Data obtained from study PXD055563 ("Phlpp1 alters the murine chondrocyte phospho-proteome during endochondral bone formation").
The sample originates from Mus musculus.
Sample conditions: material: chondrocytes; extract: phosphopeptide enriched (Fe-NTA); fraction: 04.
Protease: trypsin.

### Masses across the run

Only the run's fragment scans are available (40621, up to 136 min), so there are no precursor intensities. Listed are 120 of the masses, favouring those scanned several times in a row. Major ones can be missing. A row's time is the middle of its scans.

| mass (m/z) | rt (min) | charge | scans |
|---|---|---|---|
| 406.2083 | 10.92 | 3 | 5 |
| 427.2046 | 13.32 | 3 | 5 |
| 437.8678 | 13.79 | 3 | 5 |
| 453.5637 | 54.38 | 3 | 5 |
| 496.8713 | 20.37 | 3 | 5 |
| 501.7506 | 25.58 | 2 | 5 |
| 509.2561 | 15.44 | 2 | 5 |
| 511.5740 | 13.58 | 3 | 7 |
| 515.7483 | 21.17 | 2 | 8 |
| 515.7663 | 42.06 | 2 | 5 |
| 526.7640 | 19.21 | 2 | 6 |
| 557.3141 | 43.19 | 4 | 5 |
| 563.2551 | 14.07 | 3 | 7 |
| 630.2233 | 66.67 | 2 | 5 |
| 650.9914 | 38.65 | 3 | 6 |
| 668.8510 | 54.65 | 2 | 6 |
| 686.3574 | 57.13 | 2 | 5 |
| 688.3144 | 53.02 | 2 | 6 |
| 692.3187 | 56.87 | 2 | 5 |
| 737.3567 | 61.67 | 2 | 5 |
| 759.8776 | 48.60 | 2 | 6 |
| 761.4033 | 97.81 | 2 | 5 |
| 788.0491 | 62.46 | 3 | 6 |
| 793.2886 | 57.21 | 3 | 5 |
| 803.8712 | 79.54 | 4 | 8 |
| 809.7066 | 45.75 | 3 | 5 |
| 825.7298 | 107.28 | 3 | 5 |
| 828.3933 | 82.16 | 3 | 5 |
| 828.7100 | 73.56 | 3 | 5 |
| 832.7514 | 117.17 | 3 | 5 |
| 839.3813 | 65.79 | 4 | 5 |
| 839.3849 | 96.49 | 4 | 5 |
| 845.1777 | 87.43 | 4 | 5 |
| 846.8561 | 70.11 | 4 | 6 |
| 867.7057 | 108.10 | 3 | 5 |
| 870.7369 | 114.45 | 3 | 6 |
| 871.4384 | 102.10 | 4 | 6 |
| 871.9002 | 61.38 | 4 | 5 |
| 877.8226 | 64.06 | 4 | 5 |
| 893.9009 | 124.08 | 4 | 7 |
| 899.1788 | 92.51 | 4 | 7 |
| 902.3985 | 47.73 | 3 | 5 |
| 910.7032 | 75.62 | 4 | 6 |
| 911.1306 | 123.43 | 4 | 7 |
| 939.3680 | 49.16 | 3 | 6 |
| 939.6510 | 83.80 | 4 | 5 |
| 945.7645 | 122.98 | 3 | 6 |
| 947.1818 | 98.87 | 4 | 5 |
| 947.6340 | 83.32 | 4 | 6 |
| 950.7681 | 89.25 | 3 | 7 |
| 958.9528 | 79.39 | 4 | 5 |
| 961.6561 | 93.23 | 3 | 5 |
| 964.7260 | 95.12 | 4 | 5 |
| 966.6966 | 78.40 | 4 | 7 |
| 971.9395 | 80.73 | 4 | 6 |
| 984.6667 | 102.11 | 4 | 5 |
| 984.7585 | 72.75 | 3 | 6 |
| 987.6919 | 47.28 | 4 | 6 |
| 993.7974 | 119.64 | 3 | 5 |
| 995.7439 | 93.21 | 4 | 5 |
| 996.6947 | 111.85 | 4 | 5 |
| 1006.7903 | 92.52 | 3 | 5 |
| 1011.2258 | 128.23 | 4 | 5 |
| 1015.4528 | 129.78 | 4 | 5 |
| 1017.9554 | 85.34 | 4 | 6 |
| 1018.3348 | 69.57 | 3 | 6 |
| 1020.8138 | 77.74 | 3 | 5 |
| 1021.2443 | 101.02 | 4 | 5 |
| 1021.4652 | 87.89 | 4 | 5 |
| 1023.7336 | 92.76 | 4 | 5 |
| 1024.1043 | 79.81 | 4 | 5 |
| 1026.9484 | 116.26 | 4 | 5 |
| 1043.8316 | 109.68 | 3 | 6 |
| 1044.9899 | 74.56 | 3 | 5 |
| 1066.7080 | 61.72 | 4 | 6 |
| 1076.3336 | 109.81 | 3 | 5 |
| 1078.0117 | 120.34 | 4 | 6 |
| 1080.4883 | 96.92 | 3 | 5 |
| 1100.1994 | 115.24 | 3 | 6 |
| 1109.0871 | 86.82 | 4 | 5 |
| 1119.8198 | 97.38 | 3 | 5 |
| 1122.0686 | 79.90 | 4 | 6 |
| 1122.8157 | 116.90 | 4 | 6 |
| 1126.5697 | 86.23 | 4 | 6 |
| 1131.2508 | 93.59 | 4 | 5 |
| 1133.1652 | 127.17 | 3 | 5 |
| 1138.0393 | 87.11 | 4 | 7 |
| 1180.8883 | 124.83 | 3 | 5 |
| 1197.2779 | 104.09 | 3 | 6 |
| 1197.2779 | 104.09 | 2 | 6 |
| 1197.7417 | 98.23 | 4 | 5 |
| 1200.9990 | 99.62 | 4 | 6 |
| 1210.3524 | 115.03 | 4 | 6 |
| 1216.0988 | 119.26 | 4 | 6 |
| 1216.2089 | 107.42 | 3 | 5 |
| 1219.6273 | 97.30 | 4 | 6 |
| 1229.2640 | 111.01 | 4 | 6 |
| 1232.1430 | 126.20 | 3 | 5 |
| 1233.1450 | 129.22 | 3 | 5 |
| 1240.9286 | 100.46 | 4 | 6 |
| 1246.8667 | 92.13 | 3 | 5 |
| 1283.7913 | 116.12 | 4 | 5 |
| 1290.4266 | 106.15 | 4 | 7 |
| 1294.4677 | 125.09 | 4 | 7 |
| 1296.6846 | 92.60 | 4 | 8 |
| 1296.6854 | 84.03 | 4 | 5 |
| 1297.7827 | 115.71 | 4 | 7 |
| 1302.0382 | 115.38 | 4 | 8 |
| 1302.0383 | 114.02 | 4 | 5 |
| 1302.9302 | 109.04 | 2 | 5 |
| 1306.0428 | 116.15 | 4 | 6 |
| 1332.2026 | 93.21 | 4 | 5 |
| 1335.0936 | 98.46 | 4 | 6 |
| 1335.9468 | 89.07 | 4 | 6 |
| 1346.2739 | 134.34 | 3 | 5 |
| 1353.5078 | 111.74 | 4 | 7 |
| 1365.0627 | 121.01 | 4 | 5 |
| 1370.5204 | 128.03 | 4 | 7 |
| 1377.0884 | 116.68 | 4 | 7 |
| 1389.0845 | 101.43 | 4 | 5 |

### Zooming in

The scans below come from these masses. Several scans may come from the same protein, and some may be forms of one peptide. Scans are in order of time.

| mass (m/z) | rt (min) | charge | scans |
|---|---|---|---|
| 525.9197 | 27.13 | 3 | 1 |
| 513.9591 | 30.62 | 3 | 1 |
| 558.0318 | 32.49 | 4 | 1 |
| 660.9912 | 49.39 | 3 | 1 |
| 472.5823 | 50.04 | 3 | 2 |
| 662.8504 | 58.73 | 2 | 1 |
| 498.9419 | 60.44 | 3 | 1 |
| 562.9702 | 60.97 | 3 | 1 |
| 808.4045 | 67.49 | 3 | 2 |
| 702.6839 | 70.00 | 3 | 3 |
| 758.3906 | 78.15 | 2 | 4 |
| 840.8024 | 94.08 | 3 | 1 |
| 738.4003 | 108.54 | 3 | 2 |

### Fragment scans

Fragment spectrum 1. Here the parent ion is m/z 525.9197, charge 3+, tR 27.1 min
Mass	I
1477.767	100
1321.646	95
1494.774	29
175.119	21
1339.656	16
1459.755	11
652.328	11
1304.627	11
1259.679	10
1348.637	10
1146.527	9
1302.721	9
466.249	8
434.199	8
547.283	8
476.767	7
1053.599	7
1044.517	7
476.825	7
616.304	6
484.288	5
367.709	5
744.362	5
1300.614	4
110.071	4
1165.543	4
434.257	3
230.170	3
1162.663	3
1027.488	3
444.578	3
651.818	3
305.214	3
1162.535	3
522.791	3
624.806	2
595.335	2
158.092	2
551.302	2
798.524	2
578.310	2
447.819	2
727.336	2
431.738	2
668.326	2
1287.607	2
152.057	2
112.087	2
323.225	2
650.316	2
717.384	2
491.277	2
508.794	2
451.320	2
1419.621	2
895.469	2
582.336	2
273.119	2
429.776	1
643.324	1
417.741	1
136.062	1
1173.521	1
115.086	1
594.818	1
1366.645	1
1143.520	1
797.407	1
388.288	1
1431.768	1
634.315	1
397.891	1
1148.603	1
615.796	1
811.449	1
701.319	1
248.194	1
Putative IDs:
1. [TMTpro]-EGSRQS[Phospho]LGSDR (confidence 0.99)
Protein: ubiquitinyl hydrolase 1 (Usp31, E9Q6Y8)
Explained peaks: y(1) = 175.119; y(4) = 434.199; y(5) = 547.283; b(1) = 434.257; b(2) = 491.277; b(3) = 578.310; b(4)^2+ = 367.709; b(5)^2+ = 431.738; b(10)^2+ = 701.319; y(1)-NH3 = 158.092; y(2)-NH3 = 273.119; y(6)-H3PO4 = 616.304; y(7)-H3PO4 = 744.362; y(10)-H3PO4 = 1044.517; b(4)-NH3 = 717.384; b(6)-H3PO4^2+ = 466.249; b(7)-H3PO4^2+ = 522.791; b(8)-H3PO4^2+ = 551.302; b(9)-H3PO4^2+ = 594.818; b(10)-H3PO4^2+ = 652.328; R-NH3 immonium = 112.087; cleaved tag = 305.214

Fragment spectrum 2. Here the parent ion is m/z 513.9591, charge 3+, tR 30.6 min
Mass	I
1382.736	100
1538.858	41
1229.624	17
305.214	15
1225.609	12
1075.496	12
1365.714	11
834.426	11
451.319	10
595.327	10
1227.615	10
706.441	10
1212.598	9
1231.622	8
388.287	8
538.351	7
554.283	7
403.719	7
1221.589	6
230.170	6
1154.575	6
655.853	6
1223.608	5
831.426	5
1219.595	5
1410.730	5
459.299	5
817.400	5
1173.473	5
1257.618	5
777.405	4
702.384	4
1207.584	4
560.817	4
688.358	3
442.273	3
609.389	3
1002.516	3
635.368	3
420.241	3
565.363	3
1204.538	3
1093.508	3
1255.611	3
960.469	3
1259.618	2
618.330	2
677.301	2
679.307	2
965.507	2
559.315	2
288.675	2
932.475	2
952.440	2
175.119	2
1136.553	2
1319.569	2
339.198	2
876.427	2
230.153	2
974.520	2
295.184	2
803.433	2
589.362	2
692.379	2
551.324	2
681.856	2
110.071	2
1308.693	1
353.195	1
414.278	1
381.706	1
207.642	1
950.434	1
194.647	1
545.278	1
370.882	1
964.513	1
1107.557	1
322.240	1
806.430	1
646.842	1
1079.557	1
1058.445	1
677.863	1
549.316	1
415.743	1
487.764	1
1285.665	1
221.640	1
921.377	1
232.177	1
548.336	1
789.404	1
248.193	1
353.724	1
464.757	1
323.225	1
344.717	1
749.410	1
Putative IDs:
1. [TMTpro]-DREEPASK[TMTpro] (confidence 0.90)
Protein: Lupus La protein homolog (Ssb, P32067)
Explained peaks: y(1) = 451.319; y(2) = 538.351; y(3) = 609.389; y(4) = 706.441; y(4)^2+ = 353.724; y(7)^2+ = 560.817; b(1) = 420.241; b(2)^2+ = 288.675; b(3)^2+ = 353.195; b(4) = 834.426; b(6) = 1002.516; b(7)^2+ = 545.278; y(4)-H2O^2+ = 344.717; b(2)-NH3 = 559.315; b(3)-NH3 = 688.358; b(4)-NH3 = 817.400; a(4) = 806.430; a(6) = 974.520; cleaved tag = 305.214

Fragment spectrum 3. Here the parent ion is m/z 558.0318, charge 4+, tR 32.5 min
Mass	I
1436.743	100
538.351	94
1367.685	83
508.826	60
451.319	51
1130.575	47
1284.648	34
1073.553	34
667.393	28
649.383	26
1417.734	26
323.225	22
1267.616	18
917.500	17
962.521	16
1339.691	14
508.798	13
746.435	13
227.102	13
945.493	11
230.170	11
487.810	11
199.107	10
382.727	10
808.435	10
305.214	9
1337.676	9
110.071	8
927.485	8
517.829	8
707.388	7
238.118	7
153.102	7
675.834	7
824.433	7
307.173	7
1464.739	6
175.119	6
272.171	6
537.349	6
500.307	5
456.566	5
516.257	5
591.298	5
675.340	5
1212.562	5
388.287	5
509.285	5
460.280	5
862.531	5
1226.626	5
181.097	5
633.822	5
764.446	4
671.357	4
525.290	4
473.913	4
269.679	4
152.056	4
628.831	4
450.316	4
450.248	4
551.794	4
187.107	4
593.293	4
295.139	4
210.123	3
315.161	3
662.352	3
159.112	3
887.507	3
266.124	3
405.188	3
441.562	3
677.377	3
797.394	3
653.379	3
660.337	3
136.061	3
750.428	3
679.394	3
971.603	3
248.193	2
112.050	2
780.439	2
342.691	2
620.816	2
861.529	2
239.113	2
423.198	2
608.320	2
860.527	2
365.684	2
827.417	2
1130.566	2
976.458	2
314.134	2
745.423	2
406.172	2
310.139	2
Putative IDs:
1. [TMTpro]-VSSETHQGPGT[Phospho]PESK[TMTpro] (confidence 0.99)
Protein: Nuclear mitotic apparatus protein 1 (Numa1, E9Q7G0)
Explained peaks: y(1) = 451.319; y(2) = 538.351; y(2)^2+ = 269.679; y(3) = 667.393; y(4) = 764.446; y(4)^2+ = 382.727; b(4) = 707.388; b(5) = 808.435; b(6) = 945.493; b(7) = 1073.553; b(8) = 1130.575; b(10) = 1284.648; y(3)-H2O = 649.383; y(4)-H2O = 746.435; y(10)-H3PO4^2+ = 662.352; b(6)-H2O = 927.485; b(10)-NH3 = 1267.616; b(10)-H2O^2+ = 633.822; b(11)-H3PO4 = 1367.685; b(12)-H3PO4 = 1464.739; b(13)-H3PO4^2+ = 797.394; a(4) = 679.394; a(5) = 780.439; a(6) = 917.500; internal PE-CO = 199.107; internal PE = 227.102; internal TH = 239.113; internal HQ = 266.124; internal PES = 314.134; H immonium = 110.071; cleaved tag = 305.214

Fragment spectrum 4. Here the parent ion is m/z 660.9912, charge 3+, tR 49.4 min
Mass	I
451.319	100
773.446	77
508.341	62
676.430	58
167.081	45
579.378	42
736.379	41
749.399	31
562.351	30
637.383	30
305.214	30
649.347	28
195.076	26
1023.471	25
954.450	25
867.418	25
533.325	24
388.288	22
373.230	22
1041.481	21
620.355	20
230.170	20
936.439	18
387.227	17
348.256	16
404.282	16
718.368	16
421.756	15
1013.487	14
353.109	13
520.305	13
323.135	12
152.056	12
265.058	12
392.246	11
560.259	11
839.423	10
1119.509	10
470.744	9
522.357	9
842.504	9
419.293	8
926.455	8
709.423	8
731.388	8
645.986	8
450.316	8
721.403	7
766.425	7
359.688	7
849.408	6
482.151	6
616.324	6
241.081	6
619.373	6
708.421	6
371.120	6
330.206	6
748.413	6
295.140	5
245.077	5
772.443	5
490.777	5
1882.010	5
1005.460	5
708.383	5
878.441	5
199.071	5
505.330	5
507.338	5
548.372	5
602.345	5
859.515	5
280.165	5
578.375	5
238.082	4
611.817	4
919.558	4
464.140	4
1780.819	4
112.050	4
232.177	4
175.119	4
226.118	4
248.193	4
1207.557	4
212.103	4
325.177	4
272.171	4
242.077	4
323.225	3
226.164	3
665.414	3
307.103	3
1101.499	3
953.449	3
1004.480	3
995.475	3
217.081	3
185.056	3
Putative IDs:
1. [TMTpro]-SQESMSSPS[Phospho]PQK[TMTpro] (confidence 0.99)
Protein: ubiquitinyl hydrolase 1 (Usp31, E9Q6Y8)
Explained peaks: y(1) = 451.319; y(1)^2+ = 226.164; y(2) = 579.378; y(3) = 676.430; y(5)^2+ = 470.744; b(1) = 392.246; b(2) = 520.305; b(3) = 649.347; b(4) = 736.379; b(5) = 867.418; b(6) = 954.450; b(7) = 1041.481; y(2)-NH3 = 562.351; y(3)-NH3^2+ = 330.206; y(4)-H3PO4^2+ = 373.230; y(5)-H3PO4 = 842.504; y(5)-H3PO4^2+ = 421.756; b(4)-H2O = 718.368; b(5)-H2O = 849.408; b(6)-H2O = 936.439; b(7)-H2O = 1023.471; b(9)-H3PO4 = 1207.557; a(4) = 708.383; a(5) = 839.423; a(6) = 926.455; a(7) = 1013.487; cleaved tag = 305.214

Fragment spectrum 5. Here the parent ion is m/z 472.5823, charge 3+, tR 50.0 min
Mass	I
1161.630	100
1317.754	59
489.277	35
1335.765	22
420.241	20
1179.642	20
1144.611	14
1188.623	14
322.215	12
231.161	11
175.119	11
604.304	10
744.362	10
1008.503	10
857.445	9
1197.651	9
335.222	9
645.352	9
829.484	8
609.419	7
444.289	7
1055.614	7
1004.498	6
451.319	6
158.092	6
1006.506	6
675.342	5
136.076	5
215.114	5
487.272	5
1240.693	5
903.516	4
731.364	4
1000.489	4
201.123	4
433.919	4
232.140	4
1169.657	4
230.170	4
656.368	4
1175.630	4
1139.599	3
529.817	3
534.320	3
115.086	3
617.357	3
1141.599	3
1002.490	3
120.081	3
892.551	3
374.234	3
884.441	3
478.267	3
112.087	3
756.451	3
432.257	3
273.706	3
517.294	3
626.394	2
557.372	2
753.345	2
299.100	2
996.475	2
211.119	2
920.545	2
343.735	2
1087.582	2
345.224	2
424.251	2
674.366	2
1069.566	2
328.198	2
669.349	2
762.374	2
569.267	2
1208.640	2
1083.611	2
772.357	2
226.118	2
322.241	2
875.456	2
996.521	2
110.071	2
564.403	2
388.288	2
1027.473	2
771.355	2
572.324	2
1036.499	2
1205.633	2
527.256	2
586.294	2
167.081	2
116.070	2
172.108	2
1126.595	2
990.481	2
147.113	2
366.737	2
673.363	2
Putative IDs:
1. [TMTpro]-RLS[Phospho]ADGSLGR (confidence 0.99)
Protein: Ras and Rab interactor 1 (Rin1, Q921Q7)
Explained peaks: y(1) = 175.119; y(2) = 232.140; y(3) = 345.224; y(4) = 432.257; y(5) = 489.277; y(6) = 604.304; y(7) = 675.342; b(1)^2+ = 231.161; y(1)-NH3 = 158.092; y(2)-NH3 = 215.114; y(3)-NH3 = 328.198; y(6)-H2O = 586.294; y(8)-H3PO4 = 744.362; y(9)-H3PO4 = 857.445; b(2)-NH3 = 557.372; b(3)-H3PO4^2+ = 322.215; b(5)-H3PO4 = 829.484; b(7)-H3PO4^2+ = 487.272; b(7)-H2O^2+ = 527.256; b(9)-H3PO4^2+ = 572.324; R-NH3 immonium = 112.087

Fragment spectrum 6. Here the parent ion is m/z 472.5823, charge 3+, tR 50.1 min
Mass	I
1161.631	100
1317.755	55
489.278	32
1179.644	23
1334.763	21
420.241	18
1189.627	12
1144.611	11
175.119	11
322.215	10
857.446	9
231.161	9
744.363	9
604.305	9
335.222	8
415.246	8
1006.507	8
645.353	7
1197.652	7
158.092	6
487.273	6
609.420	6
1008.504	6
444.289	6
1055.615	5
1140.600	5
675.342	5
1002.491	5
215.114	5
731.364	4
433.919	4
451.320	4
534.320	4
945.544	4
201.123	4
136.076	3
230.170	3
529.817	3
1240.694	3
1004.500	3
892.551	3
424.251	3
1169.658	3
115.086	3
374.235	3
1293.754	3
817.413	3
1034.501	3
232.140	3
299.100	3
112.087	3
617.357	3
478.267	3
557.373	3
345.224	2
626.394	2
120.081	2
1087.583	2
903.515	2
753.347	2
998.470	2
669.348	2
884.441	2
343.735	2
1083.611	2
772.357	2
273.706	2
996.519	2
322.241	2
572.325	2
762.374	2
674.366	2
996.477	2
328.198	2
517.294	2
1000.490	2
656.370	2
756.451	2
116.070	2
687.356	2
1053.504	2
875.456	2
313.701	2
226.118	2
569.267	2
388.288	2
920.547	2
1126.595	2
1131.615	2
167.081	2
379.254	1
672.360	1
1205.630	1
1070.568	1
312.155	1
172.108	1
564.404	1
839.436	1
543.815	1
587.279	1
The same precursor as scan 5 and at about the same time. Recurring here: scan 5's b(1)^2+, y(1), y(2), y(3), y(5), y(6) and y(7).
Putative IDs:
1. [TMTpro]-RLS[Phospho]ADGSLGR (confidence 0.99)
Protein: Ras and Rab interactor 1 (Rin1, Q921Q7)
Explained peaks: y(1) = 175.119; y(2) = 232.140; y(3) = 345.224; y(5) = 489.278; y(6) = 604.305; y(7) = 675.342; b(1)^2+ = 231.161; y(1)-NH3 = 158.092; y(2)-NH3 = 215.114; y(3)-NH3 = 328.198; y(6)-NH3 = 587.279; y(8)-H3PO4 = 744.363; y(9)-H3PO4 = 857.446; b(2)-NH3 = 557.373; b(3)-H3PO4^2+ = 322.215; b(5)-H3PO4^2+ = 415.246; b(7)-H2O = 1053.504; b(7)-H3PO4^2+ = 487.273; b(8)-H3PO4^2+ = 543.815; b(9)-H3PO4^2+ = 572.325; R-NH3 immonium = 112.087

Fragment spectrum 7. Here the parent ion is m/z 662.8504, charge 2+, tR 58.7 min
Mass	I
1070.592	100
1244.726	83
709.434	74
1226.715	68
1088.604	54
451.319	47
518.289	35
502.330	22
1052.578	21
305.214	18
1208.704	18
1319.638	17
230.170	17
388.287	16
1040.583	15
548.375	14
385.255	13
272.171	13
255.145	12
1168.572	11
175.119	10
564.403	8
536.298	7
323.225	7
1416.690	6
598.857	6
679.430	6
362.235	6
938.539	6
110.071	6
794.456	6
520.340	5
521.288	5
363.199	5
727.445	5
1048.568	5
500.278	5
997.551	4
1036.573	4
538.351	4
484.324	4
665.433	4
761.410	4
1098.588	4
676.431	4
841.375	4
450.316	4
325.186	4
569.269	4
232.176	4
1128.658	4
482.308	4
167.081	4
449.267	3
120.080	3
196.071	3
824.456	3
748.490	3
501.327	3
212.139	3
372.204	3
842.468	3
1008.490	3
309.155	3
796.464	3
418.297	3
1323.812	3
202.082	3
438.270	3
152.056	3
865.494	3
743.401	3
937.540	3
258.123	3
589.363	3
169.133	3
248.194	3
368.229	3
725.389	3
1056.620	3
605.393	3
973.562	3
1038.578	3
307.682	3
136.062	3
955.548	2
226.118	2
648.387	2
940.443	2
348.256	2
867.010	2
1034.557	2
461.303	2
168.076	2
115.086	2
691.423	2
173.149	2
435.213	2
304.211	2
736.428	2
Putative IDs:
1. [TMTpro]-GSS[Phospho]PQVLPR (confidence 0.98)
Protein: Immunoglobulin superfamily member 11 (Igsf11, P0C673)
Explained peaks: y(1) = 175.119; y(2) = 272.171; y(3) = 385.255; y(4) = 484.324; y(6) = 709.434; b(1) = 362.235; b(2) = 449.267; b(5) = 841.375; b(6) = 940.443; y(2)-NH3 = 255.145; y(3)-NH3 = 368.229; y(8)-H3PO4 = 865.494; b(3)-H3PO4 = 518.289; b(5)-H3PO4 = 743.401; b(6)-H3PO4 = 842.468; b(7)-H3PO4 = 955.548; cleaved tag = 305.214

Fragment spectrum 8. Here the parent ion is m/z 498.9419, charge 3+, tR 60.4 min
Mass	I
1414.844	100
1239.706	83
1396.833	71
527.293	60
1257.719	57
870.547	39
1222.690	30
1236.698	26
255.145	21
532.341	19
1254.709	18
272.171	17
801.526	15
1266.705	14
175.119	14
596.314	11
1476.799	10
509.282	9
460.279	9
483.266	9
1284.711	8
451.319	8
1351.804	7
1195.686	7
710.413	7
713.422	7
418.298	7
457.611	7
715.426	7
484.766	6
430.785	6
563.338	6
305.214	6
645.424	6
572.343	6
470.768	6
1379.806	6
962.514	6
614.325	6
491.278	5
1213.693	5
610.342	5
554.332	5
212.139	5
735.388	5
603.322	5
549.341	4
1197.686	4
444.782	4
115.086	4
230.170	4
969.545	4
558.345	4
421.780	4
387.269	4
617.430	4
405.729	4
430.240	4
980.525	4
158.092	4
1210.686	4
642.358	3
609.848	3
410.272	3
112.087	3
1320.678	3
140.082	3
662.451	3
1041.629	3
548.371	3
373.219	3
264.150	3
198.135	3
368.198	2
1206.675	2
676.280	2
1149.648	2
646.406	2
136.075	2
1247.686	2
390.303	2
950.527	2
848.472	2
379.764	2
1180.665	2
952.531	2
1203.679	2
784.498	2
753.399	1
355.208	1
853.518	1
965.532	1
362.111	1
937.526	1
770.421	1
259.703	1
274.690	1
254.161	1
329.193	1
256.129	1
Putative IDs:
1. [TMTpro]-LNLRS[Phospho]PGTPR (confidence 0.99)
Protein: DIS3-like exonuclease 2 (Dis3l2, Q8CI75)
Explained peaks: y(1) = 175.119; y(2) = 272.171; y(3) = 373.219; y(4) = 430.240; y(5) = 527.293; y(5)^2+ = 264.150; b(1) = 418.298; b(2) = 532.341; b(3) = 645.424; b(4) = 801.526; b(5)^2+ = 484.766; y(1)-NH3 = 158.092; y(2)-H2O = 254.161; y(2)-NH3 = 255.145; y(3)-H2O = 355.208; y(5)-H2O = 509.282; y(6)-H3PO4 = 596.314; y(6)-H2O = 676.280; b(4)-NH3 = 784.498; b(5)-H3PO4 = 870.547; b(8)-H3PO4^2+ = 563.338; b(8)-H2O^2+ = 603.322; a(1) = 390.303; a(3) = 617.430; internal PGT = 256.129; R-NH3 immonium = 112.087; cleaved tag = 305.214

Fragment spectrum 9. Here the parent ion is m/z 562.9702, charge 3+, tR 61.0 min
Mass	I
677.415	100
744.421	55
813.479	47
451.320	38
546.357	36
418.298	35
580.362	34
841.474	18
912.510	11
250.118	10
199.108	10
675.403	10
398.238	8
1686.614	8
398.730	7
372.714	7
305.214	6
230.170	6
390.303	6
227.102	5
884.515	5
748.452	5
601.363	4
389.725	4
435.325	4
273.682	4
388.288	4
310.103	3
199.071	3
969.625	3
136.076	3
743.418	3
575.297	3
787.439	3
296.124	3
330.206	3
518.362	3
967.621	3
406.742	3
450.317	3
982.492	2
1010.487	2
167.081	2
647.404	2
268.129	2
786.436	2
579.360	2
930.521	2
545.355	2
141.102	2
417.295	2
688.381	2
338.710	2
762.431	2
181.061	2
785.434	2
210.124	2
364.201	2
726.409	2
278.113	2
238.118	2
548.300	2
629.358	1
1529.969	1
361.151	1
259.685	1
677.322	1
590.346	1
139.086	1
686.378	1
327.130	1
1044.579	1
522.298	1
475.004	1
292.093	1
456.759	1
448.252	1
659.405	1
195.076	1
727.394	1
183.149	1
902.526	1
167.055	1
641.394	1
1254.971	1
Putative IDs:
1. [TMTpro]-LQES[Phospho]PAPEK[TMTpro] (confidence 0.99)
Protein: Nuclear mitotic apparatus protein 1 (Numa1, E9Q7G0)
Explained peaks: y(1) = 451.320; y(2) = 580.362; y(3) = 677.415; y(4) = 748.452; b(1) = 418.298; b(2) = 546.357; b(3) = 675.403; b(6) = 1010.487; y(3)-H2O = 659.405; y(3)-H2O^2+ = 330.206; b(4)-H3PO4 = 744.421; b(5)-H3PO4 = 841.474; b(6)-H3PO4 = 912.510; a(1) = 390.303; a(2) = 518.362; a(3) = 647.404; a(6) = 982.492; internal PE-CO = 199.108; internal PE = 227.102; cleaved tag = 305.214

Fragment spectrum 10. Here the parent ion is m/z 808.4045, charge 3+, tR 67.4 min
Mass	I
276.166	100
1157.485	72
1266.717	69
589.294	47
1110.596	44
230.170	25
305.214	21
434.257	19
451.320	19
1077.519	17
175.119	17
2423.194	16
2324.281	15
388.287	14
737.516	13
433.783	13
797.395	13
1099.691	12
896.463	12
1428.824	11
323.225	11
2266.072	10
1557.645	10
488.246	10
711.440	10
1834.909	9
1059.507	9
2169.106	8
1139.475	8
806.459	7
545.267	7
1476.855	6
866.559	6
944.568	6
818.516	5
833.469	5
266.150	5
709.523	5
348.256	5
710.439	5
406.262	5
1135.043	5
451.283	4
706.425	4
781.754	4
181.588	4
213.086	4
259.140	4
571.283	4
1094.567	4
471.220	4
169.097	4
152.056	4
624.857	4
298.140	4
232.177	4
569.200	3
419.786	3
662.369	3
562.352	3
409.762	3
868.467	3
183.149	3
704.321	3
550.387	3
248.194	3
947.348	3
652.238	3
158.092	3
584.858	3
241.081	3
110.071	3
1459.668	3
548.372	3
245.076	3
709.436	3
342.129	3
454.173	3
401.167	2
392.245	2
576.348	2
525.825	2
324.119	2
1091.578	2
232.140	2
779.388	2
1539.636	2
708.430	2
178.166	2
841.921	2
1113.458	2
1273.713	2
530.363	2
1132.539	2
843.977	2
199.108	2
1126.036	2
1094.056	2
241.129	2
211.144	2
Putative IDs:
1. [TMTpro]-EK[TMTpro]PSTDPLY[Phospho]DTPDTR (confidence 0.99)
Protein: Ras and Rab interactor 1 (Rin1, Q921Q7)
Explained peaks: y(1) = 175.119; y(2) = 276.166; y(4) = 488.246; y(5) = 589.294; y(6) = 704.321; y(7) = 947.348; y(9) = 1157.485; y(13) = 1557.645; b(1) = 434.257; b(2) = 866.559; b(2)^2+ = 433.783; b(4)^2+ = 525.825; b(5)^2+ = 576.348; b(6) = 1266.717; b(8) = 1476.855; b(10) = 1834.909; y(1)-NH3 = 158.092; y(2)-NH3 = 259.140; y(4)-NH3 = 471.220; y(5)-H2O = 571.283; y(9)-H2O = 1139.475; y(13)-H2O = 1539.636; b(6)-H2O^2+ = 624.857; a(1) = 406.262; precursor = 2423.194; internal PL-CO = 183.149; internal TP = 199.108; internal PL = 211.144; internal DP = 213.086; internal PSTD = 401.167; internal PLY[Phospho] = 454.173; internal K[TMTpro]P = 530.363; internal DPLY[Phospho] = 569.200; cleaved tag = 305.214

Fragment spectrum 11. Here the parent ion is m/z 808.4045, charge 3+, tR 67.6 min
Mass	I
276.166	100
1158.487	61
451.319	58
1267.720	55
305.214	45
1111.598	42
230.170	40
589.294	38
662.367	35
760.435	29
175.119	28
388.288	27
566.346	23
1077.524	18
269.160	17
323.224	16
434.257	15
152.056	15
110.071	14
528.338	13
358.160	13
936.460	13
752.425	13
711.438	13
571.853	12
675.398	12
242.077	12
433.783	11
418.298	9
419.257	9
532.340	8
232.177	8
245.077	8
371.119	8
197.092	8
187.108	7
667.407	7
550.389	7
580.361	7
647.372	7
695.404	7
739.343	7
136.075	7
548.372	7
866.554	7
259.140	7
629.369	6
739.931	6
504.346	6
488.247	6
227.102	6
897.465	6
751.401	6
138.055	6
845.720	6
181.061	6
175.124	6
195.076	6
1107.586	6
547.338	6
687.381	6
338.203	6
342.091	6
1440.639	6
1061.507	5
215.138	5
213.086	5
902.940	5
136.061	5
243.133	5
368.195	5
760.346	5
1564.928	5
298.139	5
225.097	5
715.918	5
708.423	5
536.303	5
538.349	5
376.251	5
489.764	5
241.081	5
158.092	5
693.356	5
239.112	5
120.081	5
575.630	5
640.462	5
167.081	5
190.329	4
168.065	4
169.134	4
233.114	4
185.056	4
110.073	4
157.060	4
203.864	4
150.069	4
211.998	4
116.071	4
Same precursor as scan 10 and at about the same time. A modification may sit on another residue here, which would move the fragments between the two sites. The peaks in common include scan 10's b(1), b(2), b(2)^2+, y(1), y(2), y(4) and y(5).
Putative IDs:
1. [TMTpro]-EK[TMTpro]PS[Phospho]TDPLYDTPDTR (confidence 0.50)
2. [TMTpro]-EK[TMTpro]PST[Phospho]DPLYDTPDTR (confidence 0.40)
3. [TMTpro]-EK[TMTpro]PSTDPLY[Phospho]DTPDTR (confidence 0.05)
The fragments leave the site open.
Protein: Ras and Rab interactor 1 (Rin1, Q921Q7)
Explained peaks (top candidate): y(1) = 175.119; y(2) = 276.166; y(4) = 488.247; y(5) = 589.294; y(9) = 1077.524; b(1) = 434.257; b(2) = 866.554; b(2)^2+ = 433.783; y(1)-NH3 = 158.092; y(2)-NH3 = 259.140; Y immonium = 136.075; cleaved tag = 305.214

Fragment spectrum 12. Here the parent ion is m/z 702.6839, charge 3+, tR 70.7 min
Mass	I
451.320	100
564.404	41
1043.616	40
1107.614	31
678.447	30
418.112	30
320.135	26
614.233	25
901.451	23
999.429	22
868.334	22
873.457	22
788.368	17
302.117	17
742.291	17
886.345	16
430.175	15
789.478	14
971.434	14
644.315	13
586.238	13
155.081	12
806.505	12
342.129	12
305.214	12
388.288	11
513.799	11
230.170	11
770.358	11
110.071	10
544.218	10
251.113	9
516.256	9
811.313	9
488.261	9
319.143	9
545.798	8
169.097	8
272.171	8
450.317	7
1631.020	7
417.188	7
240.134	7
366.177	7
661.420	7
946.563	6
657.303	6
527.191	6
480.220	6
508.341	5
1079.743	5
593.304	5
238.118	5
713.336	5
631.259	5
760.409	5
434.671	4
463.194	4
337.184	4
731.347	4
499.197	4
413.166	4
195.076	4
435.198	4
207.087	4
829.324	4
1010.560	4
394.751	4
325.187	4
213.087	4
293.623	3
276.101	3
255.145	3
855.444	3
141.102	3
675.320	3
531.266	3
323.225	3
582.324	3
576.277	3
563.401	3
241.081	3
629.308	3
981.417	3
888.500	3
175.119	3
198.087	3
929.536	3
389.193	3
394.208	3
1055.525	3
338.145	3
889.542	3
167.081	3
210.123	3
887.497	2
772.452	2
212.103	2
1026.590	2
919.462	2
Putative IDs:
1. [Acetyl]-AHS[Phospho]PVQSGLPGM[Oxidation]QNLK[TMTpro] (confidence 0.99)
Protein: Serine/threonine-protein kinase 24 (Stk24, Q99KH8)
Explained peaks: y(1) = 451.320; y(2) = 564.404; y(3) = 678.447; y(4) = 806.505; y(6) = 1010.560; y(7) = 1107.614; b(2) = 251.113; b(3) = 418.112; b(5) = 614.233; b(6) = 742.291; b(7) = 829.324; b(8) = 886.345; b(9) = 999.429; y(3)-NH3 = 661.420; y(4)-NH3 = 789.478; y(5)-CH4SO = 889.542; y(6)-CH4SO = 946.563; y(7)-CH4SO = 1043.616; y(7)-NH3^2+ = 545.798; y(14)-H2O^2+ = 919.462; b(3)-H3PO4 = 320.135; b(4)-H3PO4 = 417.188; b(5)-H3PO4 = 516.256; b(6)-H3PO4 = 644.315; b(7)-H3PO4 = 731.347; b(7)-H2O = 811.313; b(7)-H3PO4^2+ = 366.177; b(8)-H3PO4 = 788.368; b(8)-H2O = 868.334; b(8)-H2O^2+ = 434.671; b(9)-H3PO4 = 901.451; b(9)-H2O = 981.417; b(11)-H3PO4 = 1055.525; a(5) = 586.238; a(9) = 971.434; internal PG = 155.081; internal M[Oxidation]Q = 276.101; internal PGM[Oxidation] = 302.117; internal PVQ = 325.187; internal PGM[Oxidation]Q = 430.175; internal PGM[Oxidation]QN = 544.218; internal PVQSGL = 582.324; internal PGM[Oxidation]QNL = 657.303; H immonium = 110.071; cleaved tag = 305.214

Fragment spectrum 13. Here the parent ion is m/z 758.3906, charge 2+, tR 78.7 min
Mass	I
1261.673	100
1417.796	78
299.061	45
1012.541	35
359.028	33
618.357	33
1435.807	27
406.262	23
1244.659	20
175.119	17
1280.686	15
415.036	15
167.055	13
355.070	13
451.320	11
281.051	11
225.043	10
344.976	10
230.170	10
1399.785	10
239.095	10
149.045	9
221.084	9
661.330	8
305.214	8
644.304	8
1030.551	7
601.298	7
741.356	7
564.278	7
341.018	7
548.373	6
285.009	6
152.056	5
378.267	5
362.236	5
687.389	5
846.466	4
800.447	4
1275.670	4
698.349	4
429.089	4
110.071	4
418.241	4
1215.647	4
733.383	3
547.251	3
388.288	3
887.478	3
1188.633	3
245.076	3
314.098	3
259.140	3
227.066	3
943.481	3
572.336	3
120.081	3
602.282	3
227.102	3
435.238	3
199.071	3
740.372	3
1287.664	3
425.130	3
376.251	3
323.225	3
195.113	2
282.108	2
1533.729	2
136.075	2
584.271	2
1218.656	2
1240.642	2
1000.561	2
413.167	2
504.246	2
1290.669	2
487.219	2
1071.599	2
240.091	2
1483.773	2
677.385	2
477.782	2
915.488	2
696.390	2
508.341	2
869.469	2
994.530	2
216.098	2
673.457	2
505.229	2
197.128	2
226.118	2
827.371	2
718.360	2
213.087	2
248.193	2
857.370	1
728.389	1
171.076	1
Putative IDs:
1. [TMTpro]-TPS[Phospho]LDSIAATR (confidence 0.98)
Protein: Angiomotin-like protein 2 (Amotl2, Q8K371)
Explained peaks: y(1) = 175.119; y(4) = 418.241; y(6) = 618.357; y(7) = 733.383; y(8) = 846.466; b(1) = 406.262; y(2)-NH3 = 259.140; y(9)-H3PO4 = 915.488; y(10)-H3PO4 = 1012.541; y(10)-NH3^2+ = 547.251; b(3)-H3PO4 = 572.336; b(5)-H3PO4 = 800.447; b(6)-H3PO4 = 887.478; b(7)-H3PO4 = 1000.561; b(8)-H3PO4 = 1071.599; a(1) = 378.267; cleaved tag = 305.214

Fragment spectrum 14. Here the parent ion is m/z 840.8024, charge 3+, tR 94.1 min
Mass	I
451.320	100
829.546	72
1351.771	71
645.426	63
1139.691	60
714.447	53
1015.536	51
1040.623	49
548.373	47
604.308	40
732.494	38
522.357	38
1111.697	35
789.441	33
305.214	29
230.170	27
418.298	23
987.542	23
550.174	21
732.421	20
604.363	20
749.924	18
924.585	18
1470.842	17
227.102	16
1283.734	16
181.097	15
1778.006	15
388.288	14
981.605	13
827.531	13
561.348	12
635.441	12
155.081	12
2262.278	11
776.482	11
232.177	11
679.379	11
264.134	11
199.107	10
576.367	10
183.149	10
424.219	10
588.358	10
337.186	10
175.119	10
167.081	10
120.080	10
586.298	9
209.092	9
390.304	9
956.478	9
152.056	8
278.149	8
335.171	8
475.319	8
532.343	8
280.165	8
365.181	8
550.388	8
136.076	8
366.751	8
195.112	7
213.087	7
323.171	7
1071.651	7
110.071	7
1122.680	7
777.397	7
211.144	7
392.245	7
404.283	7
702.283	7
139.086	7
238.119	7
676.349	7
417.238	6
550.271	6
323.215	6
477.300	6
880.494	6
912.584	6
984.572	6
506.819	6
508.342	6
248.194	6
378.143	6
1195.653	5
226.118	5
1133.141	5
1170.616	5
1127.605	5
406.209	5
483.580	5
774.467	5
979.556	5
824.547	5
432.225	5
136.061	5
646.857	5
Putative IDs:
1. [TMTpro]-SK[TMTpro]ESVPDFPLS[Phospho]PPK[TMTpro] (confidence 0.99)
Protein: Stathmin (Stmn1, P54227)
Explained peaks: y(1) = 451.320; y(2) = 548.373; y(3) = 645.426; y(3)^2+ = 323.215; b(1) = 392.245; b(2) = 824.547; b(3)^2+ = 477.300; b(4) = 1040.623; b(5) = 1139.691; b(7) = 1351.771; b(8)^2+ = 749.924; y(4)-H3PO4 = 714.447; y(5)-H3PO4 = 827.531; y(6)-H3PO4 = 924.585; y(7)-H3PO4 = 1071.651; y(9)-H3PO4 = 1283.734; b(5)-H2O^2+ = 561.348; b(9)-H2O^2+ = 789.441; b(11)-H3PO4 = 1778.006; a(5) = 1111.697; internal PLS[Phospho] = 378.143; F immonium = 120.080; cleaved tag = 305.214

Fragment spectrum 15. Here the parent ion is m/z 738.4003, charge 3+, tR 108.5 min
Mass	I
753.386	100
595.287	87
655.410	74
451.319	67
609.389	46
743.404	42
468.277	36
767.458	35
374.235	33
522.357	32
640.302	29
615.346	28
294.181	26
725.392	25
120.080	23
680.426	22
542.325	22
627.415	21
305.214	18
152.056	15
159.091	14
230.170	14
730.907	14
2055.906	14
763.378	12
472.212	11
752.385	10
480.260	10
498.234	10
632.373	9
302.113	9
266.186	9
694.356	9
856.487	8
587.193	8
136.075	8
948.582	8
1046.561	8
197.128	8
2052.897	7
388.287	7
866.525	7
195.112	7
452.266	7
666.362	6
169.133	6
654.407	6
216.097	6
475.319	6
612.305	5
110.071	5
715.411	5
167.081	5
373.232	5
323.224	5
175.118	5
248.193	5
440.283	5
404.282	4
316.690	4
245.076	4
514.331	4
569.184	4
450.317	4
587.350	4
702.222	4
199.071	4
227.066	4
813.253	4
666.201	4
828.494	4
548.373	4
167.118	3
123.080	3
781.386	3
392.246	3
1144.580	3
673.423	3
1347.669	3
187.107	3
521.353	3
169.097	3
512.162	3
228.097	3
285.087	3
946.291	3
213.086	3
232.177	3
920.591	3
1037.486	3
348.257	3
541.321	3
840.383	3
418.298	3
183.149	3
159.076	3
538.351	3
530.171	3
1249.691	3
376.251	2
Putative IDs:
1. [TMTpro]-S[Phospho]PALPPVWDVSASAK[TMTpro] (confidence 0.99)
Protein: Homeobox protein DLX-6 (Dlx6, P70397)
Explained peaks: y(1) = 451.319; y(2) = 522.357; y(3) = 609.389; y(4) = 680.426; y(5) = 767.458; y(6) = 866.525; y(11)^2+ = 730.907; b(1) = 472.212; b(3) = 640.302; b(4) = 753.386; b(7) = 1046.561; b(9) = 1347.669; b(3)-H3PO4 = 542.325; b(4)-H3PO4 = 655.410; b(7)-H3PO4 = 948.582; b(9)-H3PO4 = 1249.691; a(3) = 612.305; a(4) = 725.392; internal SA = 159.076; internal PP-CO = 167.118; internal PA = 169.097; internal PV-CO = 169.133; internal VS = 187.107; internal PP = 195.112; internal PV = 197.128; internal PPV = 294.181; internal WD = 302.113; internal PPVW = 480.260; internal PVWD = 498.234; internal PPVWD = 595.287; internal PPVWDV = 694.356; W immonium = 159.091; cleaved tag = 305.214

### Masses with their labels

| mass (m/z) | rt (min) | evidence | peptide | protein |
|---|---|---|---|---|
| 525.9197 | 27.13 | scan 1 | [TMTpro]-EGSRQS[Phospho]LGSDR | Usp31 |
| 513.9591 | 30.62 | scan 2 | [TMTpro]-DREEPASK[TMTpro] | Ssb |
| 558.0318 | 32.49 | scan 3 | [TMTpro]-VSSETHQGPGT[Phospho]PESK[TMTpro] | Numa1 |
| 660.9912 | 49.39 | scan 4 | [TMTpro]-SQESMSSPS[Phospho]PQK[TMTpro] | Usp31 |
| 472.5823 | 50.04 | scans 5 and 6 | [TMTpro]-RLS[Phospho]ADGSLGR | Rin1 |
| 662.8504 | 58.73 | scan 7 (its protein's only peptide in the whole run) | [TMTpro]-GSS[Phospho]PQVLPR | Igsf11 (rests on one peptide) |
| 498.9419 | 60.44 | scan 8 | [TMTpro]-LNLRS[Phospho]PGTPR | Dis3l2 |
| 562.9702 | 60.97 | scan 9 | [TMTpro]-LQES[Phospho]PAPEK[TMTpro] | Numa1 |
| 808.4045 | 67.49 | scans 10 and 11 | [TMTpro]-EK[TMTpro]PSTDPLY[Phospho]DTPDTR | Rin1 |
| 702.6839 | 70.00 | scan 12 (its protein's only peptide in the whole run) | [Acetyl]-AHS[Phospho]PVQSGLPGM[Oxidation]QNLK[TMTpro] | Stk24 (rests on one peptide) |
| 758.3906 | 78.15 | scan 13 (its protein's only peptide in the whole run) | [TMTpro]-TPS[Phospho]LDSIAATR | Amotl2 (rests on one peptide) |
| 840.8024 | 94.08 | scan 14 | [TMTpro]-SK[TMTpro]ESVPDFPLS[Phospho]PPK[TMTpro] | Stmn1 |
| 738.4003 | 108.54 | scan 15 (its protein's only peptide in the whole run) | [TMTpro]-S[Phospho]PALPPVWDVSASAK[TMTpro] | Dlx6 (rests on one peptide) |

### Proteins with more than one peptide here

- Scans 1 and 4: 2 peptides of ubiquitinyl hydrolase 1 (Usp31, E9Q6Y8). These scans cover residues 1095-1106 and 1149-1159 of its 1344 residues.
- Scans 3 and 9: 2 peptides of Nuclear mitotic apparatus protein 1 (Numa1, E9Q7G0). These scans cover residues 395-403 and 1972-1986 of its 2094 residues.
- Scans 5, 6, 10 and 11: 2 peptides of Ras and Rab interactor 1 (Rin1, Q921Q7). These scans cover residues 27-41 and 444-453 of its 763 residues.